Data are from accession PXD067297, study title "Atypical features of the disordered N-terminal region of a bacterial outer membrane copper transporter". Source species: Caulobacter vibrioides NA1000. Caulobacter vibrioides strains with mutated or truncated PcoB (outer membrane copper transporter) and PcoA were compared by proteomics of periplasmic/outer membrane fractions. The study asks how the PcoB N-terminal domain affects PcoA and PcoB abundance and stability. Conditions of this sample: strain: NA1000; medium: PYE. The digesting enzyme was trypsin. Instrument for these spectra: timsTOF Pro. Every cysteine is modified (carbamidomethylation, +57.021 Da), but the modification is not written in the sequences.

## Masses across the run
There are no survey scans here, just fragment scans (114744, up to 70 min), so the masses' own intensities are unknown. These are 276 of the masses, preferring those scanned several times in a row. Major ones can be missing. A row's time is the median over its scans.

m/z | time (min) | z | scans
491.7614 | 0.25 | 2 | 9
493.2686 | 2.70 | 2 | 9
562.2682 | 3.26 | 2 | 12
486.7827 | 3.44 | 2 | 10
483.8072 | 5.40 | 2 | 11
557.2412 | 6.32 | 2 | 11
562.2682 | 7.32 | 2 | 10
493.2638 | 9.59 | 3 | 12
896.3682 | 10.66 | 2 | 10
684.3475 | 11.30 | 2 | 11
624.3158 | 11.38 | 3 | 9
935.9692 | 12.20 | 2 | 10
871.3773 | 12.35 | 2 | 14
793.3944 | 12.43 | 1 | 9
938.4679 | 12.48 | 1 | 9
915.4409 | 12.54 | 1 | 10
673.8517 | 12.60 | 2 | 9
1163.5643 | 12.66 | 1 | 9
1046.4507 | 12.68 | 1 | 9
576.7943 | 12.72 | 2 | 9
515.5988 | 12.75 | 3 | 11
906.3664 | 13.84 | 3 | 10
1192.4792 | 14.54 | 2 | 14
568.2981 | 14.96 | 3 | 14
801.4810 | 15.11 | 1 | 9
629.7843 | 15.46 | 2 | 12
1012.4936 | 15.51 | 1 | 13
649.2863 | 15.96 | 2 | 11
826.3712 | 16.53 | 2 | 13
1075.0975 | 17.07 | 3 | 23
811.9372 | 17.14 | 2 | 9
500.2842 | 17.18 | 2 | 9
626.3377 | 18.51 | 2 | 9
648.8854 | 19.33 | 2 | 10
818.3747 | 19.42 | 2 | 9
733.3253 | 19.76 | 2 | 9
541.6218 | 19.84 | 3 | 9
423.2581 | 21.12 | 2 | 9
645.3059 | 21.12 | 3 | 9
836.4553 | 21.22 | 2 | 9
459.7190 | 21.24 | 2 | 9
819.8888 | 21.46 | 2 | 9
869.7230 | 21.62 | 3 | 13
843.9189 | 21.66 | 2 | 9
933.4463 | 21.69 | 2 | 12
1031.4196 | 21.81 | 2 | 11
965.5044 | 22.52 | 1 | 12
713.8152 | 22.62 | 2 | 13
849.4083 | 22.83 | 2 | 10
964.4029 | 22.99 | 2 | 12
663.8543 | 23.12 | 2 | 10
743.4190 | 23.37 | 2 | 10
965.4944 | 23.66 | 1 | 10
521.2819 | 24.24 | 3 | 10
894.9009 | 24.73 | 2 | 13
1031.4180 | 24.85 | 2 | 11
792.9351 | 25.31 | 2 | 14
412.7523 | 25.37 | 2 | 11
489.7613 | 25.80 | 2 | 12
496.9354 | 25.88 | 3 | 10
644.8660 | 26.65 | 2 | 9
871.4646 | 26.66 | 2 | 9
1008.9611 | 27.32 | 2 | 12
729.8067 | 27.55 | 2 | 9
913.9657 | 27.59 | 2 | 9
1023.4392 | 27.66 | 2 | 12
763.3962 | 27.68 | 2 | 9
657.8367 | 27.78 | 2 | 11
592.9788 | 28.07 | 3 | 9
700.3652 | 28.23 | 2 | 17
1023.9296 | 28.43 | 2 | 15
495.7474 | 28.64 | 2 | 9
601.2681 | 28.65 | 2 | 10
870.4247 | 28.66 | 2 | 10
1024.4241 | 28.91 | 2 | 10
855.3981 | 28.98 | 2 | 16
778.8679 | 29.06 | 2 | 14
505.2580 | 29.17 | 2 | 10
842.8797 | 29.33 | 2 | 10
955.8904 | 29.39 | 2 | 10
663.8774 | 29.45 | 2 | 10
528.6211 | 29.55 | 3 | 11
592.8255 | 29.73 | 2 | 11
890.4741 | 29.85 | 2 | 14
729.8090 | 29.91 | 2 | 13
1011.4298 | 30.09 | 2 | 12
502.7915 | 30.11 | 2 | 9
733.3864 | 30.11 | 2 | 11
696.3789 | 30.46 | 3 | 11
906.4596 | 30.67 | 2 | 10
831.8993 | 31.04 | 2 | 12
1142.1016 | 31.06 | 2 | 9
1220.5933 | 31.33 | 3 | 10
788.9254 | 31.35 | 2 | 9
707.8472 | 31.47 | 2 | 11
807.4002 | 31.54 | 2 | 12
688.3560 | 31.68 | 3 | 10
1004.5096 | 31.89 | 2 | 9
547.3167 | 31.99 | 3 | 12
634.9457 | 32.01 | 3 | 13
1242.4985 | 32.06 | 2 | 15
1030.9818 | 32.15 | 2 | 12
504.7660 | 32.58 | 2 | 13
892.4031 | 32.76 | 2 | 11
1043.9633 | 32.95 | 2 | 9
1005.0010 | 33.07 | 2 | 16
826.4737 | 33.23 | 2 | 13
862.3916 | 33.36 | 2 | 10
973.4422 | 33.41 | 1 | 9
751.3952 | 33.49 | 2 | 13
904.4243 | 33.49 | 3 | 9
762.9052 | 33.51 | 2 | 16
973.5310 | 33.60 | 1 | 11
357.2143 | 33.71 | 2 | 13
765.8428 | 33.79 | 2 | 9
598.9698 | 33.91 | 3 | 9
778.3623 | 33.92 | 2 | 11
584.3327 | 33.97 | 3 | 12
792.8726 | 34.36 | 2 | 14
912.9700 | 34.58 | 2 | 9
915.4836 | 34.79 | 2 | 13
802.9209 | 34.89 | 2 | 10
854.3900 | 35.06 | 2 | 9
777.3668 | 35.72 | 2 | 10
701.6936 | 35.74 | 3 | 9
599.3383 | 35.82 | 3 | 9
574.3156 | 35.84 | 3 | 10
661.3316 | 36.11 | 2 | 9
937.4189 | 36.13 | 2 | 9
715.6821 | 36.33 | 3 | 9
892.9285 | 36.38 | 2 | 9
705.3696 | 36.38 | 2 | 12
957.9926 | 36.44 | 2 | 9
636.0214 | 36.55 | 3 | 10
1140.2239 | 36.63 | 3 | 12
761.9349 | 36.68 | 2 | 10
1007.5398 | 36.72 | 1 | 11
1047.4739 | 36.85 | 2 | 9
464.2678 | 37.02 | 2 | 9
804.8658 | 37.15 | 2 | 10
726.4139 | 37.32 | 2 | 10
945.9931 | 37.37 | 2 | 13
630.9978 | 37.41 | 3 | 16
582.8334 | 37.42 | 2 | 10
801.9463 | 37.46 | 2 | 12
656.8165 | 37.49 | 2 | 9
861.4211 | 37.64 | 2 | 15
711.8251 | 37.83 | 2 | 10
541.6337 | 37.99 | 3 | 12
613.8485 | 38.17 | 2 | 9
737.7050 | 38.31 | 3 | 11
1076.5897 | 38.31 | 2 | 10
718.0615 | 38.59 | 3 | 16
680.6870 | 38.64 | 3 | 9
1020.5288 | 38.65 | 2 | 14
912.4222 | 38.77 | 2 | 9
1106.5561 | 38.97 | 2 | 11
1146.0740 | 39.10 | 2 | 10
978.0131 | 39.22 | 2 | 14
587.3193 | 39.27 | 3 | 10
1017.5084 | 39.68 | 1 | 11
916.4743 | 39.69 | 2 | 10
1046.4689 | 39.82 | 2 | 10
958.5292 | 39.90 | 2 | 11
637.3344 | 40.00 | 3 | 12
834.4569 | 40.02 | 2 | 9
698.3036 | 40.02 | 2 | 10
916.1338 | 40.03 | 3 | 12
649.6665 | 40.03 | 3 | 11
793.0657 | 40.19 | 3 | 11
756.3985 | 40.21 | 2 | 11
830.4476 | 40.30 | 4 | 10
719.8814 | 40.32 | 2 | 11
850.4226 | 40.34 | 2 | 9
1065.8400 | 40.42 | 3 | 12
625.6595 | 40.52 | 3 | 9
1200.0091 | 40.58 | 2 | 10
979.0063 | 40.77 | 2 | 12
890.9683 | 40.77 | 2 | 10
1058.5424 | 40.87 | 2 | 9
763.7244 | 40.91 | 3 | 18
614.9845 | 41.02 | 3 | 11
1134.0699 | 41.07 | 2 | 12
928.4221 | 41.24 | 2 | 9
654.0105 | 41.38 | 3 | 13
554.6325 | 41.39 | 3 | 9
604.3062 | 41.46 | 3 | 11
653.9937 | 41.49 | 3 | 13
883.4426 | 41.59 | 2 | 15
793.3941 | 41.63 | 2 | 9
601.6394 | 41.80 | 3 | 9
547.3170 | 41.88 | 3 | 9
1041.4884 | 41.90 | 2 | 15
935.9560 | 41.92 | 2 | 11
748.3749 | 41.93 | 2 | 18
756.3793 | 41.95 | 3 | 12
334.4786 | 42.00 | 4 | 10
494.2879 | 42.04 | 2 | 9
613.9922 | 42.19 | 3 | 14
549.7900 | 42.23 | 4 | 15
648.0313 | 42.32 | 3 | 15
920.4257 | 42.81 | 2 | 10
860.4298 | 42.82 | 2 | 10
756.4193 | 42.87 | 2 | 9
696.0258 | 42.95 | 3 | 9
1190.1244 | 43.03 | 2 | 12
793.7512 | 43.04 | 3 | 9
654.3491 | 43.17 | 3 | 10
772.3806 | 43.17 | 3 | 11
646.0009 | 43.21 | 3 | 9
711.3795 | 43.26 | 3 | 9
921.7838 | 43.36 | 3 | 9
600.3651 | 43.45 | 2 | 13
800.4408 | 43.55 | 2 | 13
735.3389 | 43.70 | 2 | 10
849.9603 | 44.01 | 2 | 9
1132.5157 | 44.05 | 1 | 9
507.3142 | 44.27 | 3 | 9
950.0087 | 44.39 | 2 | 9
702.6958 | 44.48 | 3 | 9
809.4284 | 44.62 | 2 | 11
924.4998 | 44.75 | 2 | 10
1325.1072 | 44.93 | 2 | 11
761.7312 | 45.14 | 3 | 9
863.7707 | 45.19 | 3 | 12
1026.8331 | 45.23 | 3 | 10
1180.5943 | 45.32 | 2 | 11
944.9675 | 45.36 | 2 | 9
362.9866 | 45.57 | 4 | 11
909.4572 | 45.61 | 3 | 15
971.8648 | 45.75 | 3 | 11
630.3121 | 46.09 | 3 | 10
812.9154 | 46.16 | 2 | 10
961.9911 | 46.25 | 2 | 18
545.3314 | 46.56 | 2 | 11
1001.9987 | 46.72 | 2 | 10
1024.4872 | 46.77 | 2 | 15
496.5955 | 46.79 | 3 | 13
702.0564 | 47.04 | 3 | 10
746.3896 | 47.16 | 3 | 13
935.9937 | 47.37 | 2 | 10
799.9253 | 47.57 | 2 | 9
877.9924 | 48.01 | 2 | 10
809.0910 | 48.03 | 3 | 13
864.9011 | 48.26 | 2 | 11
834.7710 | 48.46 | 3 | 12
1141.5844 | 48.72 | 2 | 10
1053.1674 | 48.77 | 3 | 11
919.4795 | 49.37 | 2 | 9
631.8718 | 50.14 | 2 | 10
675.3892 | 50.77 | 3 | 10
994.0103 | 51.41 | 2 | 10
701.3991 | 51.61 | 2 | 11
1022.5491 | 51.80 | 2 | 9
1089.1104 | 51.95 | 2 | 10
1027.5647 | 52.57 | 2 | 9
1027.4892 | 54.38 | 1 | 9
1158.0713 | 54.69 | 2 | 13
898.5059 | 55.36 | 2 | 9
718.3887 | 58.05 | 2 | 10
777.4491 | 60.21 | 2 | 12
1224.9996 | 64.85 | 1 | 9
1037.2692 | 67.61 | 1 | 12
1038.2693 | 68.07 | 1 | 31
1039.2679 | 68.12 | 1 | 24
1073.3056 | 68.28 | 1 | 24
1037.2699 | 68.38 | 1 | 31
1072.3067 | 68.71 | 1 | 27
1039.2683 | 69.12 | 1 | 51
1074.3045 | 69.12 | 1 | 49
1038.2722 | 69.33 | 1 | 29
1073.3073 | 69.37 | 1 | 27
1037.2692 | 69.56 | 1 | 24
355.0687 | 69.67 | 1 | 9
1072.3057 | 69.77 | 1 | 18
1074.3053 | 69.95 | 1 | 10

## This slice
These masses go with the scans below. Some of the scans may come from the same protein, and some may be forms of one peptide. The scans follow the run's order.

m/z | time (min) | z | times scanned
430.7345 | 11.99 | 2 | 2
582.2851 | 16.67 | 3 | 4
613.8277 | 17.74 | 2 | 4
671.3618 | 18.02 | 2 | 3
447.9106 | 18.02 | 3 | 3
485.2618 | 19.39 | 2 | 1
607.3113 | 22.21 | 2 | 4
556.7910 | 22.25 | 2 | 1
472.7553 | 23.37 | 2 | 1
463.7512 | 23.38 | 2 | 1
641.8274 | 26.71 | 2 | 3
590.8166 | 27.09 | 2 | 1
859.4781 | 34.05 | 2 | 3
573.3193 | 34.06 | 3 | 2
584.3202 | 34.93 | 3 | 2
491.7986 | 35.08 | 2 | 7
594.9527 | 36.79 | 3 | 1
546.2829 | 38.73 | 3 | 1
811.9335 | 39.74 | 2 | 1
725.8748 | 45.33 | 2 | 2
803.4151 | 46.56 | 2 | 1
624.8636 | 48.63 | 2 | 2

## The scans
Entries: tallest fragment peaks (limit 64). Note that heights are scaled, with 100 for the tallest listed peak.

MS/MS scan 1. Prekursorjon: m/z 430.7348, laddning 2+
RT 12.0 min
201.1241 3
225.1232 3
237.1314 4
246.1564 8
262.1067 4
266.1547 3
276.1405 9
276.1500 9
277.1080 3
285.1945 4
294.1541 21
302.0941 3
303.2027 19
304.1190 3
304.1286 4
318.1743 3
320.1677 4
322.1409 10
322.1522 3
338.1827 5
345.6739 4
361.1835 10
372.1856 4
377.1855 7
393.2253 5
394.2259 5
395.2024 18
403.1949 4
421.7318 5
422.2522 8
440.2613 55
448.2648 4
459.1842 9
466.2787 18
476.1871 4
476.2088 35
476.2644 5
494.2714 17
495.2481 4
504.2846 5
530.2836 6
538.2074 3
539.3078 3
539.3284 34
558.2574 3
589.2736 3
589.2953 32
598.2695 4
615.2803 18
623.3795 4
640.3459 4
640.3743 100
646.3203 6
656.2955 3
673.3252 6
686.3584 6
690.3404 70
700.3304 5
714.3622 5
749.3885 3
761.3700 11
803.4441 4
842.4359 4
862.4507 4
Peak assignments:
303.2027: y3 +GVK
440.2613: y4 +H
539.3284: y5 +V
640.3743: y6 +T
803.4441: y7 +Y
322.1409: b3 +GYT
558.2574: b5 +VH
615.2803: b6 +G
714.3622: b7 +V
285.1945: y3-18
422.2522: y4-18
393.2253: y7-18^2+
304.1286: b3-18
403.1949: b4-18
686.3584: a7
421.7318: p-18^2+
294.1541: internal VHG
338.1827: internal TVH
395.2024: internal TVHG
Match: GYTVHGVK [99%]
Apparently also in the isolation window: TATLDDAR (2+, m/z 431.72): y2 246.1564, y3 361.1835, y4 476.2088, y5 589.2953, y6 690.3404

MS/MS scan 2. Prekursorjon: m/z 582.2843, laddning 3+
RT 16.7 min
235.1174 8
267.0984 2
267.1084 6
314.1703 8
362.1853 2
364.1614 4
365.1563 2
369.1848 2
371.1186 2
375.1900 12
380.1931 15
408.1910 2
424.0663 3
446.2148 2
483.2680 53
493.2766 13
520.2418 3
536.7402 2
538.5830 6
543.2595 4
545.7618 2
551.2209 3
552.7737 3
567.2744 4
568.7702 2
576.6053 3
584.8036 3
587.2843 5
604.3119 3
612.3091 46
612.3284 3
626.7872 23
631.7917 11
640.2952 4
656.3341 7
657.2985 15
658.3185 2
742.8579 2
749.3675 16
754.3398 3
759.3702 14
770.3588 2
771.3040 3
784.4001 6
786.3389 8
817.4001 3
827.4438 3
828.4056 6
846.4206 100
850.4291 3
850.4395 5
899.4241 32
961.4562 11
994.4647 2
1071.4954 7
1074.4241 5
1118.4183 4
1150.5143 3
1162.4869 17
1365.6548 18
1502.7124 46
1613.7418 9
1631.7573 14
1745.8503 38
Peak assignments:
483.2680: y4
612.3091: y5 +E
749.3675: y6 +H
375.1900: y6^2+
846.4206: y7 +P
961.4562: y8 +D
626.7872: y10^2+ +YQ
1365.6548: y11 +I
1502.7124: y12 +H
1631.7573: y13 +E
380.1931: b3 +IEH
493.2766: b4 +I
656.3341: b5 +Y
784.4001: b6 +Q
899.4241: b7 +D
567.2744: b9^2+ +PH
631.7917: b10^2+ +E
369.1848: y3-17
828.4056: y7-18
1071.4954: y9-18
536.7402: y9-17^2+
742.8579: y12-18^2+
1613.7418: y13-18
362.1853: b3-18
576.6053: p-17^3+
235.1174: internal PH
267.1084: internal EH
364.1614: internal PHE
520.2418: internal IYQD
543.2595: internal EHIY
Match: IEHIYQDPHEPNPR [99%]

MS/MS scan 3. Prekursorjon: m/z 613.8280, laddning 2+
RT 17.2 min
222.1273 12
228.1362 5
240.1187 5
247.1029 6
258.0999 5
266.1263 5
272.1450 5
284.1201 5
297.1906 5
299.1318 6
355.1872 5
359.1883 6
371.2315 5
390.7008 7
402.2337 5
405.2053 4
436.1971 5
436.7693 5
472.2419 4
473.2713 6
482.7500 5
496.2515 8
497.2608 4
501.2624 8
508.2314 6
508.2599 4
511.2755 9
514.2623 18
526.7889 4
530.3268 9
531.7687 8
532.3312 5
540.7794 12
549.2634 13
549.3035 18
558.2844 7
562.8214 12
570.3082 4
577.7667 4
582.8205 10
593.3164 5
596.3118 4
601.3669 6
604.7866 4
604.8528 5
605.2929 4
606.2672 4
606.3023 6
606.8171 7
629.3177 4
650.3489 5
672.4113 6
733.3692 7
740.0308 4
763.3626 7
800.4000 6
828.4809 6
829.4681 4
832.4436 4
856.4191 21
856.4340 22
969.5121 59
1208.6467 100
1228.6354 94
Peak assignments:
514.2623: y4
856.4340: y7 +GWV
969.5121: y8 +L
549.3035: y9^2+ +K
371.2315: b3 +EKL
540.7794: b9^2+
359.1883: y3-18
496.2515: y4-18
596.3118: b5-18
832.4436: b7-18
531.7687: b9-18^2+
Match: EKLGWVHETK [99%]

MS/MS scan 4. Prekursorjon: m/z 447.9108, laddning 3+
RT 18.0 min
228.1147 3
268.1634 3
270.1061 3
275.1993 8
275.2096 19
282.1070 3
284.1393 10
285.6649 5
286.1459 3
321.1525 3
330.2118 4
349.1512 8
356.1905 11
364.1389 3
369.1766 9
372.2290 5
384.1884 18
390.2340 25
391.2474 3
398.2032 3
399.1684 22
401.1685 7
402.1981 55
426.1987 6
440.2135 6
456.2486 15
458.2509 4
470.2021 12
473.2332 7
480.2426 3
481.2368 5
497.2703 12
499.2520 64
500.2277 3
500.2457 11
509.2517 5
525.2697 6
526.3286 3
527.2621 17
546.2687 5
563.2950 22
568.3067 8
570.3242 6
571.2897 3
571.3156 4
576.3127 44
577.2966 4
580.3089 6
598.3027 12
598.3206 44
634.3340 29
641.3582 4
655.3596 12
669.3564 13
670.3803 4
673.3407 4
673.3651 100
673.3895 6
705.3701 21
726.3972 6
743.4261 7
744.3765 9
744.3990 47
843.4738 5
Peak assignments:
275.2096: y2 +KK
390.2340: y3 +D
576.3127: y4 +W
673.3651: y5 +P
744.3990: y6 +A
843.4738: y7 +V
402.1981: b4
499.2520: b5 +P
598.3206: b6 +V
669.3564: b7 +A
598.3027: b11^2+
372.2290: y3-18
655.3596: y5-18
726.3972: y6-18
384.1884: b4-18
481.2368: b5-18
580.3089: b6-18
570.3242: a6
641.3582: a7
268.1634: internal PVA
270.1061: internal GDP
284.1393: internal PW
369.1766: internal GDPV
398.2032: internal KGDP
399.1684: internal PWD
470.2021: internal APWD
527.2621: internal PWDK
Match: TKGDPVAPWDKK [99%]

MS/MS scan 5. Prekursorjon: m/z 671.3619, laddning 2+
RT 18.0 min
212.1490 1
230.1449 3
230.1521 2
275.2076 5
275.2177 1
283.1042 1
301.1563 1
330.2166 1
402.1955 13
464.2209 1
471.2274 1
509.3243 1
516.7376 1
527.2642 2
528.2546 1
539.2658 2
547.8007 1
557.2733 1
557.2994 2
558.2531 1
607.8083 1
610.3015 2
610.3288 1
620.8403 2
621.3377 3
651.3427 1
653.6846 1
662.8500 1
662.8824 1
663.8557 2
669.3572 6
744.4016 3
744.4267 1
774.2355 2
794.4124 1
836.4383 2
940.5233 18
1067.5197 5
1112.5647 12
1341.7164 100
The same neutral mass as scan 4, at another charge and at about the same time. The peaks in common include that scan's b4, b7, y2 and y6.
Peak assignments:
275.2076: y2 +KK
744.4016: y6
940.5233: y8 +PV
1112.5647: y10 +GD
620.8403: y11^2+ +K
230.1521: b2 +TK
402.1955: b4 +GD
669.3572: b7 +PVA
1067.5197: b10 +PWD
651.3427: b7-18
662.8500: p-17^2+
1341.7164: p
527.2642: internal PWDK
621.3377: y11^2+ 13C
Match: TKGDPVAPWDKK [99%]

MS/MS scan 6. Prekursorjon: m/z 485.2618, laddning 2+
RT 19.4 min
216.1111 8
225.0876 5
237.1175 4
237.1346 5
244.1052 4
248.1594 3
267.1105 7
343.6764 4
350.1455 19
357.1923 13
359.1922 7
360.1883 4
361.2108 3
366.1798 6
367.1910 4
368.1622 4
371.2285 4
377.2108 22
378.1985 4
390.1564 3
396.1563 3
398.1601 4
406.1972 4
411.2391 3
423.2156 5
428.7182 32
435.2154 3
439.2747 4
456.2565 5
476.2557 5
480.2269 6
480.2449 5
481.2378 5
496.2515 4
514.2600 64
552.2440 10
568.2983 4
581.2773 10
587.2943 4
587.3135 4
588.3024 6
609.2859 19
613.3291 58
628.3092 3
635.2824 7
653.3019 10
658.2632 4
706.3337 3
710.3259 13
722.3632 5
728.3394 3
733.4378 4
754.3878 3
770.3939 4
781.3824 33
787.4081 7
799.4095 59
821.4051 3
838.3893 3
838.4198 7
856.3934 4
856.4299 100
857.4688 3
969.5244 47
Peak assignments:
248.1594: y2 +TK
514.2600: y4 +HE
613.3291: y5 +V
799.4095: y6 +W
856.4299: y7 +G
428.7182: y7^2+
357.1923: b3 +LGW
456.2565: b4 +V
722.3632: b6 +HE
359.1922: y3-18
496.2515: y4-18
838.4198: y7-18
476.2557: p-18^2+
216.1111: internal GW-28
237.1346: internal VH
244.1052: internal GW
267.1105: internal HE
423.2156: internal WVH
Match: LGWVHETK [99%]

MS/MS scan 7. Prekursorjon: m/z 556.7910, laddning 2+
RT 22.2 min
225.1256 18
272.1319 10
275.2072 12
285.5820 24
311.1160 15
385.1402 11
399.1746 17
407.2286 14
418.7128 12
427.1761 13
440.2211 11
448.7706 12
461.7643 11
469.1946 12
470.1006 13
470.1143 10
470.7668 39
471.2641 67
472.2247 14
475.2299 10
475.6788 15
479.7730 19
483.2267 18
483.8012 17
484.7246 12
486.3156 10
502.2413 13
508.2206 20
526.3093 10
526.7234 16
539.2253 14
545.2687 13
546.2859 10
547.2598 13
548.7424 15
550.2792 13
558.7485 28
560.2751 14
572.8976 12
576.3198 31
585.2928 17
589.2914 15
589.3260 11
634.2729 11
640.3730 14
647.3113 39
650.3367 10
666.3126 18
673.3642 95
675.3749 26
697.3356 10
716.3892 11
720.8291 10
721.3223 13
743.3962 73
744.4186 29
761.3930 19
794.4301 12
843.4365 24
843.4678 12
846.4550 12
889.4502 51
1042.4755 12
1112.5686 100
Relative to scan 5, this peptide measures about 229.14 Da lighter. Shared peaks include scan 5's y2 and y6. Shifted by that mass: that scan's b7 to 440.2211 (b5 here).
Peak assignments:
275.2072: y2 +KK
576.3198: y4 +WD
673.3642: y5 +P
744.4186: y6 +A
843.4678: y7 +V
470.7668: y8^2+ +P
440.2211: b5
461.7643: y8-18^2+
475.2299: b9-17^2+
1112.5686: p
Match: GDPVAPWDKK [99%]

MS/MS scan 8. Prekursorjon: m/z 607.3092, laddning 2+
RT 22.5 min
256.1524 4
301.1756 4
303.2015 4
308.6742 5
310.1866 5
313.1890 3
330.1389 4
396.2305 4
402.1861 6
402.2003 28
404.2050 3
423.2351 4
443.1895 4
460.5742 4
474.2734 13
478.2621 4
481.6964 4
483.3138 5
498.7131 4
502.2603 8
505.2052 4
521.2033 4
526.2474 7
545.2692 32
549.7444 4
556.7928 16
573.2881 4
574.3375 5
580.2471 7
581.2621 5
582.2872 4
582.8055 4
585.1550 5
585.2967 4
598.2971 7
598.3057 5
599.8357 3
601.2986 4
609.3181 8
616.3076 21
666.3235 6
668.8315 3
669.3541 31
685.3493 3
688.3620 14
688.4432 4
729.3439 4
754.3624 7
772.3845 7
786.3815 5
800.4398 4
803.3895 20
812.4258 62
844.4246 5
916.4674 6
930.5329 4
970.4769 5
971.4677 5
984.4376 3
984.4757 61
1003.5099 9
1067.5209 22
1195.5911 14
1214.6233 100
Against scan 5, this peptide measures about 128.11 Da lighter. The peaks in common include that scan's b4, b7 and b10. Moved by the same mass, divided by the ion's charge: that scan's y6 to 616.3076 (y5 here), y8 to 812.4258 (y7 here), y10 to 984.4757 (y9 here), y11^2+ to 556.7928 (y10^2+ here).
Peak assignments:
545.2692: y4
616.3076: y5 +A
812.4258: y7 +PV
984.4757: y9 +GD
556.7928: y10^2+ +K
402.2003: b4
669.3541: b7 +PVA
1067.5209: b10 +PWD
598.2971: y5-18
598.3057: p-18^2+
666.3235: internal PVAPWD
Match: TKGDPVAPWDK [90%]

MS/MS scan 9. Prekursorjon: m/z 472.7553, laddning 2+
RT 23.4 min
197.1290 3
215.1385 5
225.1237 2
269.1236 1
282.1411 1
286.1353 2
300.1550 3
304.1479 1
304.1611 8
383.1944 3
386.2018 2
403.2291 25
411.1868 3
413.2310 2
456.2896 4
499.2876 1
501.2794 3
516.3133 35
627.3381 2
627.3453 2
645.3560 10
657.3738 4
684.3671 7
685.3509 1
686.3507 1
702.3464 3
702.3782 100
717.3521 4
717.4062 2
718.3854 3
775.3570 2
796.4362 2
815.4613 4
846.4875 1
Peak assignments:
304.1611: y2 +ER
403.2291: y3 +V
516.3133: y4 +I
645.3560: y5 +E
702.3782: y6 +G
815.4613: y7 +I
300.1550: b3 +EIG
386.2018: y3-17
499.2876: y4-17
627.3453: y5-18
684.3671: y6-18
685.3509: y6-17
225.1237: b2-18
282.1411: b3-18
411.1868: b4-18
215.1385: a2
Match: EIGEIVER [99%]

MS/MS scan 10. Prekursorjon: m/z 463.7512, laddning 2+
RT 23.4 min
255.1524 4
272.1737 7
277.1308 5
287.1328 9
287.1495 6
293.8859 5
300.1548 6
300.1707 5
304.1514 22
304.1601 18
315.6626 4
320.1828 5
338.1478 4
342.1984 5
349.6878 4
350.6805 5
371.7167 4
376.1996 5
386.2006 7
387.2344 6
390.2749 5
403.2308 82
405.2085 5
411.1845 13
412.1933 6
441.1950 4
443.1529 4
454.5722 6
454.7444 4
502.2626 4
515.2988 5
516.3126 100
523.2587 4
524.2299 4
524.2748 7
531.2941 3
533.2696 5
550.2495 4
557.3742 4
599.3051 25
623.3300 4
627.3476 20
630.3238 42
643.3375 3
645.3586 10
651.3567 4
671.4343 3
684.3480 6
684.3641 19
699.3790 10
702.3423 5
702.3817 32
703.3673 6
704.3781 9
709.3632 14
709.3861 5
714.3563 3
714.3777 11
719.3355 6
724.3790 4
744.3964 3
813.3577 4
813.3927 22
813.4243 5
Compared with scan 9, the neutral mass is about 18.01 Da lighter. Recurring here: that scan's b3, y2, y3 and y4. Shifted by that mass: scan 9's y5 to 627.3476, y6 to 684.3641.
Peak assignments:
304.1601: y2 +ER
403.2308: y3 +V
516.3126: y4 +I
627.3476: y5 +E(-h2o)
684.3641: y6 +G
300.1548: b3 +EIG
411.1845: b4 +E(-h2o)
524.2748: b5 +I
623.3300: b6 +V
287.1328: y2-17
386.2006: y3-17
454.7444: p-18^2+
342.1984: internal IVE
Match: EIGE(-h2o)IVER [55%] / E(-h2o)IGEIVER [35%]

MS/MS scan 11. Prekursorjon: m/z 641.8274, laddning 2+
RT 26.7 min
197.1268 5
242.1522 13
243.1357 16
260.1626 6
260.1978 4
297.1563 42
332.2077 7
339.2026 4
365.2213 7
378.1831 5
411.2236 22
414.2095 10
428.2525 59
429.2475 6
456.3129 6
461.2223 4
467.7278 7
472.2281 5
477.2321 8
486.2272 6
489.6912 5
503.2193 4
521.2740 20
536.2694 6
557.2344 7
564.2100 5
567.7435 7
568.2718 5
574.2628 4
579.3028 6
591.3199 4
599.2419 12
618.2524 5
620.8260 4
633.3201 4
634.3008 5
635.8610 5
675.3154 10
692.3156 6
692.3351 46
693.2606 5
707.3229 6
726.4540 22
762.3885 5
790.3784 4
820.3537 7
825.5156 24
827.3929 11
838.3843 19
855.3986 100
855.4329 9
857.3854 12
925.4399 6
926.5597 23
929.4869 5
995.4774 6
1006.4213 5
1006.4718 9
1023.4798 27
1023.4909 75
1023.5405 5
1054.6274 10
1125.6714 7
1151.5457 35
Peak assignments:
260.1626: y2 +QL
428.2525: y4 +PA
591.3199: y5 +Y
762.3885: y7 +GN
925.4399: y8 +Y
521.2740: b4
692.3351: b6 +GN
855.3986: b7 +Y
1023.4909: b9 +PA
1151.5457: b10 +Q
242.1522: y2-18
243.1357: y2-17
411.2236: y4-17
675.3154: b6-17
838.3843: b7-17
467.7278: b8-18^2+
1006.4718: b9-17
633.3201: p-17^2+
297.1563: internal PAQ
Match: KQTYGNYPAQL [99%]

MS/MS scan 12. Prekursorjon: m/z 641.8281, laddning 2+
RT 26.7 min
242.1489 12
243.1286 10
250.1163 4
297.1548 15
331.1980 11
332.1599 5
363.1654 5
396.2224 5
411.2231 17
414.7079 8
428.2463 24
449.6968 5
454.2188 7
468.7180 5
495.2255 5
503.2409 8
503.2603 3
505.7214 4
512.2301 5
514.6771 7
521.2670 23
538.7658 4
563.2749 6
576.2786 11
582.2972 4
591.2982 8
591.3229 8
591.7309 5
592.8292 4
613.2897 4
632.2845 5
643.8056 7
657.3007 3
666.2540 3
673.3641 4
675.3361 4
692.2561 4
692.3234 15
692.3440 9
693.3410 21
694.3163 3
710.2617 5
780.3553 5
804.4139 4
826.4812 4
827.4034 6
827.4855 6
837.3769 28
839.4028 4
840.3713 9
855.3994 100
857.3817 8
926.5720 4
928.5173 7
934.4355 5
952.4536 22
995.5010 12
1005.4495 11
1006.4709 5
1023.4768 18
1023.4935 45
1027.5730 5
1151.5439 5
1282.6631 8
The same precursor as scan 11 and at about the same time. The peaks in common include that scan's b4, b6, b7, b9, b10, y4 and y5.
Peak assignments:
331.1980: y3 +AQL
428.2463: y4 +P
591.3229: y5 +Y
521.2670: b4
692.3440: b6 +GN
855.3994: b7 +Y
952.4536: b8 +P
1023.4935: b9 +A
1151.5439: b10 +Q
576.2786: b10^2+
242.1489: y2-18
411.2231: y4-17
503.2603: b4-18
837.3769: b7-18
934.4355: b8-18
1006.4709: b9-17
503.2409: b9-18^2+
827.4034: a7
995.5010: a9
297.1548: internal PAQ
332.1599: internal YPA
Match: KQTYGNYPAQL [99%]

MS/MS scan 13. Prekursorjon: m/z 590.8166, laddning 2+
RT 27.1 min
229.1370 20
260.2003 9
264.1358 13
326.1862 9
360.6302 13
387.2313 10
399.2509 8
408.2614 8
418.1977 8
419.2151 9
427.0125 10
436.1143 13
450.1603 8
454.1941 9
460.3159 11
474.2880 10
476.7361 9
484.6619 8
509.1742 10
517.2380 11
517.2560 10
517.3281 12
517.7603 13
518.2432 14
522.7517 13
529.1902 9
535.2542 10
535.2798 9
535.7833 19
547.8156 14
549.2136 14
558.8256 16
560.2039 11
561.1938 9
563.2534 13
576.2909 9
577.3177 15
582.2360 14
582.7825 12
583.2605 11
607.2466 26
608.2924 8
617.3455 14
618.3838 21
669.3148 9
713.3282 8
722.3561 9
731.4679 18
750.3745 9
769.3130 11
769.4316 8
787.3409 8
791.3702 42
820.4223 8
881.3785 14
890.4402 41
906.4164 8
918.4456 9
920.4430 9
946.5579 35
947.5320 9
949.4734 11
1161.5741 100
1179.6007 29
Peak assignments:
260.2003: y2 +IK
517.3281: y5 +ASV
618.3838: y6 +T
731.4679: y7 +L
946.5579: y9 +NT
450.1603: b4
563.2534: b5 +L
535.2542: a5
Match: SM(ox)NTLTASVIK [90%]

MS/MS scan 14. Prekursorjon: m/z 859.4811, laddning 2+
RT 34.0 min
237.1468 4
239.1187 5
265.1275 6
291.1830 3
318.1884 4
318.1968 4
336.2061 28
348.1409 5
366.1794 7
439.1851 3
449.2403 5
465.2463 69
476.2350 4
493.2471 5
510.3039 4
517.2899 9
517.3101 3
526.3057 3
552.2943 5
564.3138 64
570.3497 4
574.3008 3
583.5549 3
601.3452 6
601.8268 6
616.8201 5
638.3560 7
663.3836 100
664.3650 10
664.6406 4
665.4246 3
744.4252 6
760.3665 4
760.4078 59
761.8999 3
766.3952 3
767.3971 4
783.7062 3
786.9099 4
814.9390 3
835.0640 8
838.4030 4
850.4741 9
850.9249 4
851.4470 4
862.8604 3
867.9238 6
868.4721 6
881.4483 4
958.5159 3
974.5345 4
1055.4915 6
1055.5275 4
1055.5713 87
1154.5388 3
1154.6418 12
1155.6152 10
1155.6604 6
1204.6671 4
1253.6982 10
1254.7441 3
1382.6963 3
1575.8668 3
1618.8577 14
Peak assignments:
517.2899: y5
744.4252: y7 +QV
958.5159: y9 +VD
1055.5713: y10 +P
1154.6418: y11 +V
1253.6982: y12 +V
760.4078: y14^2+ +HE
1618.8577: y15 +V
336.2061: b3 +VVH
465.2463: b4 +E
564.3138: b5 +V
663.3836: b6 +V
974.5345: b9 +PVD
318.1884: b3-18
850.4741: p-18^2+
366.1794: internal VHE
Match: VVHEVVPVDQVVEAAK [99%]

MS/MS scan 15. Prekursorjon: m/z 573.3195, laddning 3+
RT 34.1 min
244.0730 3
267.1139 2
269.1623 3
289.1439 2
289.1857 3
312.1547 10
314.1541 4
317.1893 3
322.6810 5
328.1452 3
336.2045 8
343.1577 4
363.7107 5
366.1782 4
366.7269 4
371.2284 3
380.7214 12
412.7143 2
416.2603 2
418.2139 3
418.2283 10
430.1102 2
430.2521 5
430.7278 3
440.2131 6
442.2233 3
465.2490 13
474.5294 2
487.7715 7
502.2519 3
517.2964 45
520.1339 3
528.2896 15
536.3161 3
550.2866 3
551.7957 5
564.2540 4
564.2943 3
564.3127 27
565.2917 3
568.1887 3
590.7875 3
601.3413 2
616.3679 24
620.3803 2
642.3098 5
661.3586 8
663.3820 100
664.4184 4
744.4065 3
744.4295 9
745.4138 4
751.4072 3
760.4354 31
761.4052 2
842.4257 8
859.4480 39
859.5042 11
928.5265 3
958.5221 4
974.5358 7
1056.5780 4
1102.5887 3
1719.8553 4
The same neutral mass as scan 14, at another charge and at about the same time. The peaks in common include that scan's b3, b4, b5, b6, b9, y5, y7 and y9.
Peak assignments:
289.1857: y3 +AAK
418.2283: y4 +E
517.2964: y5 +V
616.3679: y6 +V
744.4295: y7 +Q
859.4480: y8 +D
958.5221: y9 +V
528.2896: y10^2+ +P
336.2045: b3 +VVH
465.2490: b4 +E
564.3127: b5 +V
663.3820: b6 +V
760.4354: b7 +P
380.7214: b7^2+
859.5042: b8 +V
430.2521: b8^2+
974.5358: b9 +D
487.7715: b9^2+
1102.5887: b10 +Q
551.7957: b10^2+
601.3413: b11^2+ +V
363.7107: y7-18^2+
842.4257: y8-17
751.4072: y14-18^2+
536.3161: a5
312.1547: internal PVD
366.1782: internal VHE
440.2131: internal PVDQ
Match: VVHEVVPVDQVVEAAK [99%]

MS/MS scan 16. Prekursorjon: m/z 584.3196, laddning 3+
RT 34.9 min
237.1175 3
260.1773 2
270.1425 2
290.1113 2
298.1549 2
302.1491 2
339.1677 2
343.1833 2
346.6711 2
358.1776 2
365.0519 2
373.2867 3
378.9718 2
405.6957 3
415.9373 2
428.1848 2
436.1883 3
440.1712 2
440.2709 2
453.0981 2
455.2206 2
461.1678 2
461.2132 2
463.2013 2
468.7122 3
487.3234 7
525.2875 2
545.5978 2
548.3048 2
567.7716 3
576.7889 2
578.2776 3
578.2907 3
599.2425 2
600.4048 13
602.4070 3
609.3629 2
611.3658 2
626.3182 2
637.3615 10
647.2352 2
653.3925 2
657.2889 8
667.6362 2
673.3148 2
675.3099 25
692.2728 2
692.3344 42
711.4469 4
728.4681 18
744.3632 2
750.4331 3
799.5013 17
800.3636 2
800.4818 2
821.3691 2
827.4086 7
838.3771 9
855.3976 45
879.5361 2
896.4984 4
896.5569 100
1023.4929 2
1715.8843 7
Relative to scan 12, this peptide measures about 468.30 Da heavier. Shared peaks include scan 12's b6, b7 and b9. Moved by the same mass: scan 12's y3 to 799.5013 (y7 here), y4 to 896.5569 (y8 here).
Peak assignments:
373.2867: y3 +ILK
487.3234: y4 +N
600.4048: y5 +L
728.4681: y6 +Q
799.5013: y7 +A
896.5569: y8 +P
578.2907: b5
692.3344: b6 +N
346.6711: b6^2+
855.3976: b7 +Y
1023.4929: b9 +PA
711.4469: y6-17
879.5361: y8-17
440.2709: y8-17^2+
675.3099: b6-17
838.3771: b7-17
567.7716: b10-17^2+
827.4086: a7
637.3615: internal PAQLNI
Match: KQTYGNYPAQLNILK [99%]

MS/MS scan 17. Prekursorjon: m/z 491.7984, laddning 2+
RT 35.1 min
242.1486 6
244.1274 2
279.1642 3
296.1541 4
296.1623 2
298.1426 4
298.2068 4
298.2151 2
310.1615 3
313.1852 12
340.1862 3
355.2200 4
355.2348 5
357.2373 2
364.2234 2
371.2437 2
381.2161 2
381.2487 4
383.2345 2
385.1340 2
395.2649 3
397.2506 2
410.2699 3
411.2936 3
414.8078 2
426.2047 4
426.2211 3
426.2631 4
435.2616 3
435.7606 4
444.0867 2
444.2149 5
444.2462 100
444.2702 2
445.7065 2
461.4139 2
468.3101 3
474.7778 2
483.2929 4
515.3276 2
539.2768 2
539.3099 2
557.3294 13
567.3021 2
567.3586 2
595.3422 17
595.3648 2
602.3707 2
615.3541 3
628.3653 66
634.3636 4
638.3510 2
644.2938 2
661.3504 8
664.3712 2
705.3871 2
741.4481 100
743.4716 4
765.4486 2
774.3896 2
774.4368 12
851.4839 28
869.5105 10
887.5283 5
Peak assignments:
444.2462: y4
557.3294: y5 +L
279.1642: y5^2+
628.3653: y6 +A
741.4481: y7 +L
869.5105: y8 +Q
435.2616: y8^2+
242.1486: b2 +IQ
355.2348: b3 +L
426.2631: b4 +A
765.4486: b7 +LPE
539.3099: y5-18
851.4839: y8-18
483.2929: p-17^2+
313.1852: internal QLA
340.1862: internal LPE
395.2649: internal LALP
Match: IQLALPEAK [99%]

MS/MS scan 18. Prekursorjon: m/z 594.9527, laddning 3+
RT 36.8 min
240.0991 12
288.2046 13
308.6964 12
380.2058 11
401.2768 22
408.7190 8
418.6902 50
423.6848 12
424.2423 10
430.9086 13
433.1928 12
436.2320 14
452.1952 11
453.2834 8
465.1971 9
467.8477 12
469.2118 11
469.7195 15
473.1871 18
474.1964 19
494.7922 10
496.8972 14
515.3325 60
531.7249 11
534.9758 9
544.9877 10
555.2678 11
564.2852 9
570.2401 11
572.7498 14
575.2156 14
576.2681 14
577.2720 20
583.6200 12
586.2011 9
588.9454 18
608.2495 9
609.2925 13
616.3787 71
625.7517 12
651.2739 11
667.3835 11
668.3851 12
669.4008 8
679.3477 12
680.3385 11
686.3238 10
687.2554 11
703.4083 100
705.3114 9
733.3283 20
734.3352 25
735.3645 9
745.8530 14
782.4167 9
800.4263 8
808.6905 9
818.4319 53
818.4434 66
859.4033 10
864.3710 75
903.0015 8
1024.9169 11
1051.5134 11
Peak assignments:
288.2046: y2 +IR
515.3325: y4 +NL
616.3787: y5 +T
308.6964: y5^2+
703.4083: y6 +S
818.4319: y7 +D
733.3283: b6
864.3710: b7 +M
800.4263: y7-18
380.2058: b3-18
423.6848: b7-18^2+
531.7249: b9-18^2+
625.7517: b11-18^2+
588.9454: p-18^3+
Match: FLHYGDMTDSTNLIR [99%]

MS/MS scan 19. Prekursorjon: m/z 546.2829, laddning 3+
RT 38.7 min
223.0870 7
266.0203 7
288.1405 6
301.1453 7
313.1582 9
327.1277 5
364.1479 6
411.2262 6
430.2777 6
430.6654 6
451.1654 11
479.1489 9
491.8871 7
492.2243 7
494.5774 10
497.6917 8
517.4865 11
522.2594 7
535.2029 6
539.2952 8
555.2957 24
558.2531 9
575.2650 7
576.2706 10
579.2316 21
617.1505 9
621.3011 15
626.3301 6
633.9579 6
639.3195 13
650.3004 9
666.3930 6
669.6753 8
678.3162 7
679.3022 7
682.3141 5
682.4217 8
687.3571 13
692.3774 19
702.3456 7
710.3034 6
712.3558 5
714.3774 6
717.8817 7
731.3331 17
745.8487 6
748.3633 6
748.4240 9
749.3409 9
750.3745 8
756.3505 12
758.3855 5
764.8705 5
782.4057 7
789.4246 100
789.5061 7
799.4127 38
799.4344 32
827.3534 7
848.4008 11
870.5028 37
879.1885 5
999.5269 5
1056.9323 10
Peak assignments:
430.2777: y4
692.3774: y6 +FD
789.4246: y7 +P
749.3409: b7
848.4008: b8 +V
999.5269: y9-17
731.3331: b7-18
Match: AVYEGTQVPFDAAIR [90%]

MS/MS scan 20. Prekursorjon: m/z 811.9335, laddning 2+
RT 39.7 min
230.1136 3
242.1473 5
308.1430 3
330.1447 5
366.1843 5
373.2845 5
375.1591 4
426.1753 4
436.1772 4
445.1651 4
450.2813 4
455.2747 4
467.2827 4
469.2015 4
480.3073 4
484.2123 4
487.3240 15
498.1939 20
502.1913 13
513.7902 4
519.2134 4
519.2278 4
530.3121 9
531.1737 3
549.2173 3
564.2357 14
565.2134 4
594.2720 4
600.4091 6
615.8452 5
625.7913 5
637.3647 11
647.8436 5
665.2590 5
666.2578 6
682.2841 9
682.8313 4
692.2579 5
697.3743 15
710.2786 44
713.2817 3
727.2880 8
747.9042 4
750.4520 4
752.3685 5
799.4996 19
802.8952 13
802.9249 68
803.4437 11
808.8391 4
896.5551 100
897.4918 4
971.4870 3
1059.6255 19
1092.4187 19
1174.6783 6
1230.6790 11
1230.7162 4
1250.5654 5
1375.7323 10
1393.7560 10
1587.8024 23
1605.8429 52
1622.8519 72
Relative to scan 16, this peptide measures about 128.08 Da lighter. The peaks in common include that scan's y3, y4, y5, y7 and y8. Shifted by that mass: scan 16's b6 to 564.2357 (b5 here).
Peak assignments:
373.2845: y3 +ILK
487.3240: y4 +N
600.4091: y5 +L
799.4996: y7 +AQ
896.5551: y8 +P
1059.6255: y9 +Y
530.3121: y9^2+
1230.6790: y11 +GN
615.8452: y11^2+
1393.7560: y12 +Y
697.3743: y12^2+
747.9042: y13^2+ +T
230.1136: b2 +QT
564.2357: b5 +YGN
1250.5654: b11
375.1591: b3-18
710.2786: b6-17
802.9249: p-18^2+
1622.8519: p
637.3647: internal PAQLNI
Match: QTYGNYPAQLNILK [99%]

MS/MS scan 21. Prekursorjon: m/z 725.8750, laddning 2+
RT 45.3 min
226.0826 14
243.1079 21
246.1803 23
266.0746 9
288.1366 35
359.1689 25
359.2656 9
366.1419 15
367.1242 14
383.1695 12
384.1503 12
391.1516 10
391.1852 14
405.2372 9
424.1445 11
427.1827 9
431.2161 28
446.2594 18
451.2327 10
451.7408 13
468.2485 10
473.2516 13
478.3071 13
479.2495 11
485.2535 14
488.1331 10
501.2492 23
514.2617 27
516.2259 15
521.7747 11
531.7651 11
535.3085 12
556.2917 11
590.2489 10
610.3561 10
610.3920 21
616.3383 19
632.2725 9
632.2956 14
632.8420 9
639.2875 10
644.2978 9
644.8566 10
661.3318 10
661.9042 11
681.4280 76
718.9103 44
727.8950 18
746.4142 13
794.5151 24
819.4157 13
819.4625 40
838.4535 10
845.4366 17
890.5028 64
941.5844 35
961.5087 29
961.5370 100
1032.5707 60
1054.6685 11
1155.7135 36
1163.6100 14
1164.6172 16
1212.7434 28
Peak assignments:
446.2594: y4
819.4625: y7 +PYL
890.5028: y8 +A
961.5370: y9 +A
1032.5707: y10 +A
1163.6100: y11 +M
288.1366: b3 +MGV
632.2956: b7
616.3383: internal PYLLE
1164.6172: y11 13C
Match: MGVMAAAPYLLEGK [90%]

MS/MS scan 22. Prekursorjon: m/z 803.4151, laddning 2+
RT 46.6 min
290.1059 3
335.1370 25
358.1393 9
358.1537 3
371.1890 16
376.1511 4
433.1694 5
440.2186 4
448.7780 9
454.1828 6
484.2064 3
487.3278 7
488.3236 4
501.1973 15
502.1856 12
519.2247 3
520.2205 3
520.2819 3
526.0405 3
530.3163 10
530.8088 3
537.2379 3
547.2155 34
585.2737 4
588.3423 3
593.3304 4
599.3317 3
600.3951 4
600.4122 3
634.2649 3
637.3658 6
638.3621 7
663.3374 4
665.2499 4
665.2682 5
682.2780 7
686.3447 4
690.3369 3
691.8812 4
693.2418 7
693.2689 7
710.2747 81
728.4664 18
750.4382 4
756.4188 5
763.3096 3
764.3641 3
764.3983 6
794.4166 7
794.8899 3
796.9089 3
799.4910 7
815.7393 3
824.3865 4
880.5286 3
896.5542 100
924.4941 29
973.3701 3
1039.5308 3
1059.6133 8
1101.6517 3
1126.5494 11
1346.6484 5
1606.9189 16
Relative to scan 20, this peptide measures about 17.04 Da lighter. The peaks in common include scan 20's y4, y5, y7, y8, y9 and y9^2+.
Peak assignments:
487.3278: y4
600.4122: y5 +L
728.4664: y6 +Q
799.4910: y7 +A
896.5542: y8 +P
448.7780: y8^2+
1059.6133: y9 +Y
530.3163: y9^2+
376.1511: b3 +(pyro)-QTY
433.1694: b4 +G
547.2155: b5 +N
710.2747: b6 +Y
1346.6484: b12
358.1393: b3-18
693.2418: b6-17
794.4166: p-18^2+
794.8899: p-17^2+
335.1370: internal YGN
637.3658: internal PAQLNI
Match: (pyro)-QTYGNYPAQLNILK [99%]

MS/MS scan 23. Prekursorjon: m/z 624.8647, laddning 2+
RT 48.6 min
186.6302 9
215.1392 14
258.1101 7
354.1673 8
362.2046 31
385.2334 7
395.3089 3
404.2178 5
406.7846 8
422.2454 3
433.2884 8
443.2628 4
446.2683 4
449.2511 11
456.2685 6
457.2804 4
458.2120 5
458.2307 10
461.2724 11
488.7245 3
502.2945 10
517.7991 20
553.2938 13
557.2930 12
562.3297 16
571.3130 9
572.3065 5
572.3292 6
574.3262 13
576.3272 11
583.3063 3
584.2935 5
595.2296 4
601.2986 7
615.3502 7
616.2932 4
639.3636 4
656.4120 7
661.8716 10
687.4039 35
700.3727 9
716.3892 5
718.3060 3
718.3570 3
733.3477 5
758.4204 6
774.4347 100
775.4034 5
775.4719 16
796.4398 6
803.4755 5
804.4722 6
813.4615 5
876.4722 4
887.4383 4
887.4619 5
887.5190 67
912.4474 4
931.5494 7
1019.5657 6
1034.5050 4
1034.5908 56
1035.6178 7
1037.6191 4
Peak assignments:
446.2683: y4
574.3262: y5 +Q
687.4039: y6 +L
774.4347: y7 +S
887.5190: y8 +L
1034.5908: y9 +F
517.7991: y9^2+
215.1392: b2 +TL
362.2046: b3 +F
562.3297: b5 +LS
803.4755: b7 +LQ
557.2930: y5-17
457.2804: b4-18
775.4719: a7
258.1101: internal QE
Match: TLFLSLQELGK [99%]

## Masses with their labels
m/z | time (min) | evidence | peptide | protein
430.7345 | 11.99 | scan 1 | GYTVHGVK | gmd
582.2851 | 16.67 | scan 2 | IEHIYQDPHEPNPR | gmd
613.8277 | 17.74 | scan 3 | EKLGWVHETK | gmd
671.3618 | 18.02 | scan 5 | TKGDPVAPWDKK | Multifunctional fatty acid oxidation complex subunit alpha FadJ (A0A0H3C4F3)
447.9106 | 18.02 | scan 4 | TKGDPVAPWDKK | Multifunctional fatty acid oxidation complex subunit alpha FadJ (A0A0H3C4F3)
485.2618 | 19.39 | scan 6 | LGWVHETK | gmd
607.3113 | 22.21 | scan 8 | TKGDPVAPWDK | Multifunctional fatty acid oxidation complex subunit alpha FadJ (A0A0H3C4F3)
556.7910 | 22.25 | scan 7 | GDPVAPWDKK | Multifunctional fatty acid oxidation complex subunit alpha FadJ (A0A0H3C4F3)
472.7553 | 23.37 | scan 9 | EIGEIVER | Multifunctional fatty acid oxidation complex subunit alpha FadJ (A0A0H3C4F3)
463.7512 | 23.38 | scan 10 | EIGE(-h2o)IVER (site uncertain) | Multifunctional fatty acid oxidation complex subunit alpha FadJ (A0A0H3C4F3)
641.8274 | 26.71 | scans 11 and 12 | KQTYGNYPAQL | Multifunctional fatty acid oxidation complex subunit alpha FadJ (A0A0H3C4F3)
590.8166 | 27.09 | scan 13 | SM(ox)NTLTASVIK | Multifunctional fatty acid oxidation complex subunit alpha FadJ (A0A0H3C4F3)
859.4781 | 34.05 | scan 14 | VVHEVVPVDQVVEAAK | Multifunctional fatty acid oxidation complex subunit alpha FadJ (A0A0H3C4F3)
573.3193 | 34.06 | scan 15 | VVHEVVPVDQVVEAAK | Multifunctional fatty acid oxidation complex subunit alpha FadJ (A0A0H3C4F3)
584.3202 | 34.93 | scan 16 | KQTYGNYPAQLNILK | Multifunctional fatty acid oxidation complex subunit alpha FadJ (A0A0H3C4F3)
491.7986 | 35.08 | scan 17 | IQLALPEAK | Multifunctional fatty acid oxidation complex subunit alpha FadJ (A0A0H3C4F3)
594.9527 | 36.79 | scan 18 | FLHYGDMTDSTNLIR | gmd
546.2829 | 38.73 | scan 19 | AVYEGTQVPFDAAIR | Multifunctional fatty acid oxidation complex subunit alpha FadJ (A0A0H3C4F3)
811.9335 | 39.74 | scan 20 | QTYGNYPAQLNILK | Multifunctional fatty acid oxidation complex subunit alpha FadJ (A0A0H3C4F3)
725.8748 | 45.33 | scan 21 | MGVMAAAPYLLEGK | Multifunctional fatty acid oxidation complex subunit alpha FadJ (A0A0H3C4F3)
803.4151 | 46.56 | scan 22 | (pyro)-QTYGNYPAQLNILK | Multifunctional fatty acid oxidation complex subunit alpha FadJ (A0A0H3C4F3)
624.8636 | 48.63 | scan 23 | TLFLSLQELGK | Multifunctional fatty acid oxidation complex subunit alpha FadJ (A0A0H3C4F3)

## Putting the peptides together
- Scans 1, 2, 3, 6 and 18: 5 peptides of GDP-mannose 4,6-dehydratase (gmd, A0A0H3C5Y5). These scans cover residues 31-38, 49-62, 64-78 and 324-333 of its 358 residues.
- Scans 4, 5, 7, 8, 9, 10, 11, 12, 13, 14, 15, 16, 17, 19, 20, 21, 22 and 23: 13 peptides of Multifunctional fatty acid oxidation complex subunit alpha FadJ (CCNA_00074, A0A0H3C4F3). These scans cover residues 24-42, 142-150, 167-180, 192-207, 212-223, 250-279 and 300-310 of its 733 residues.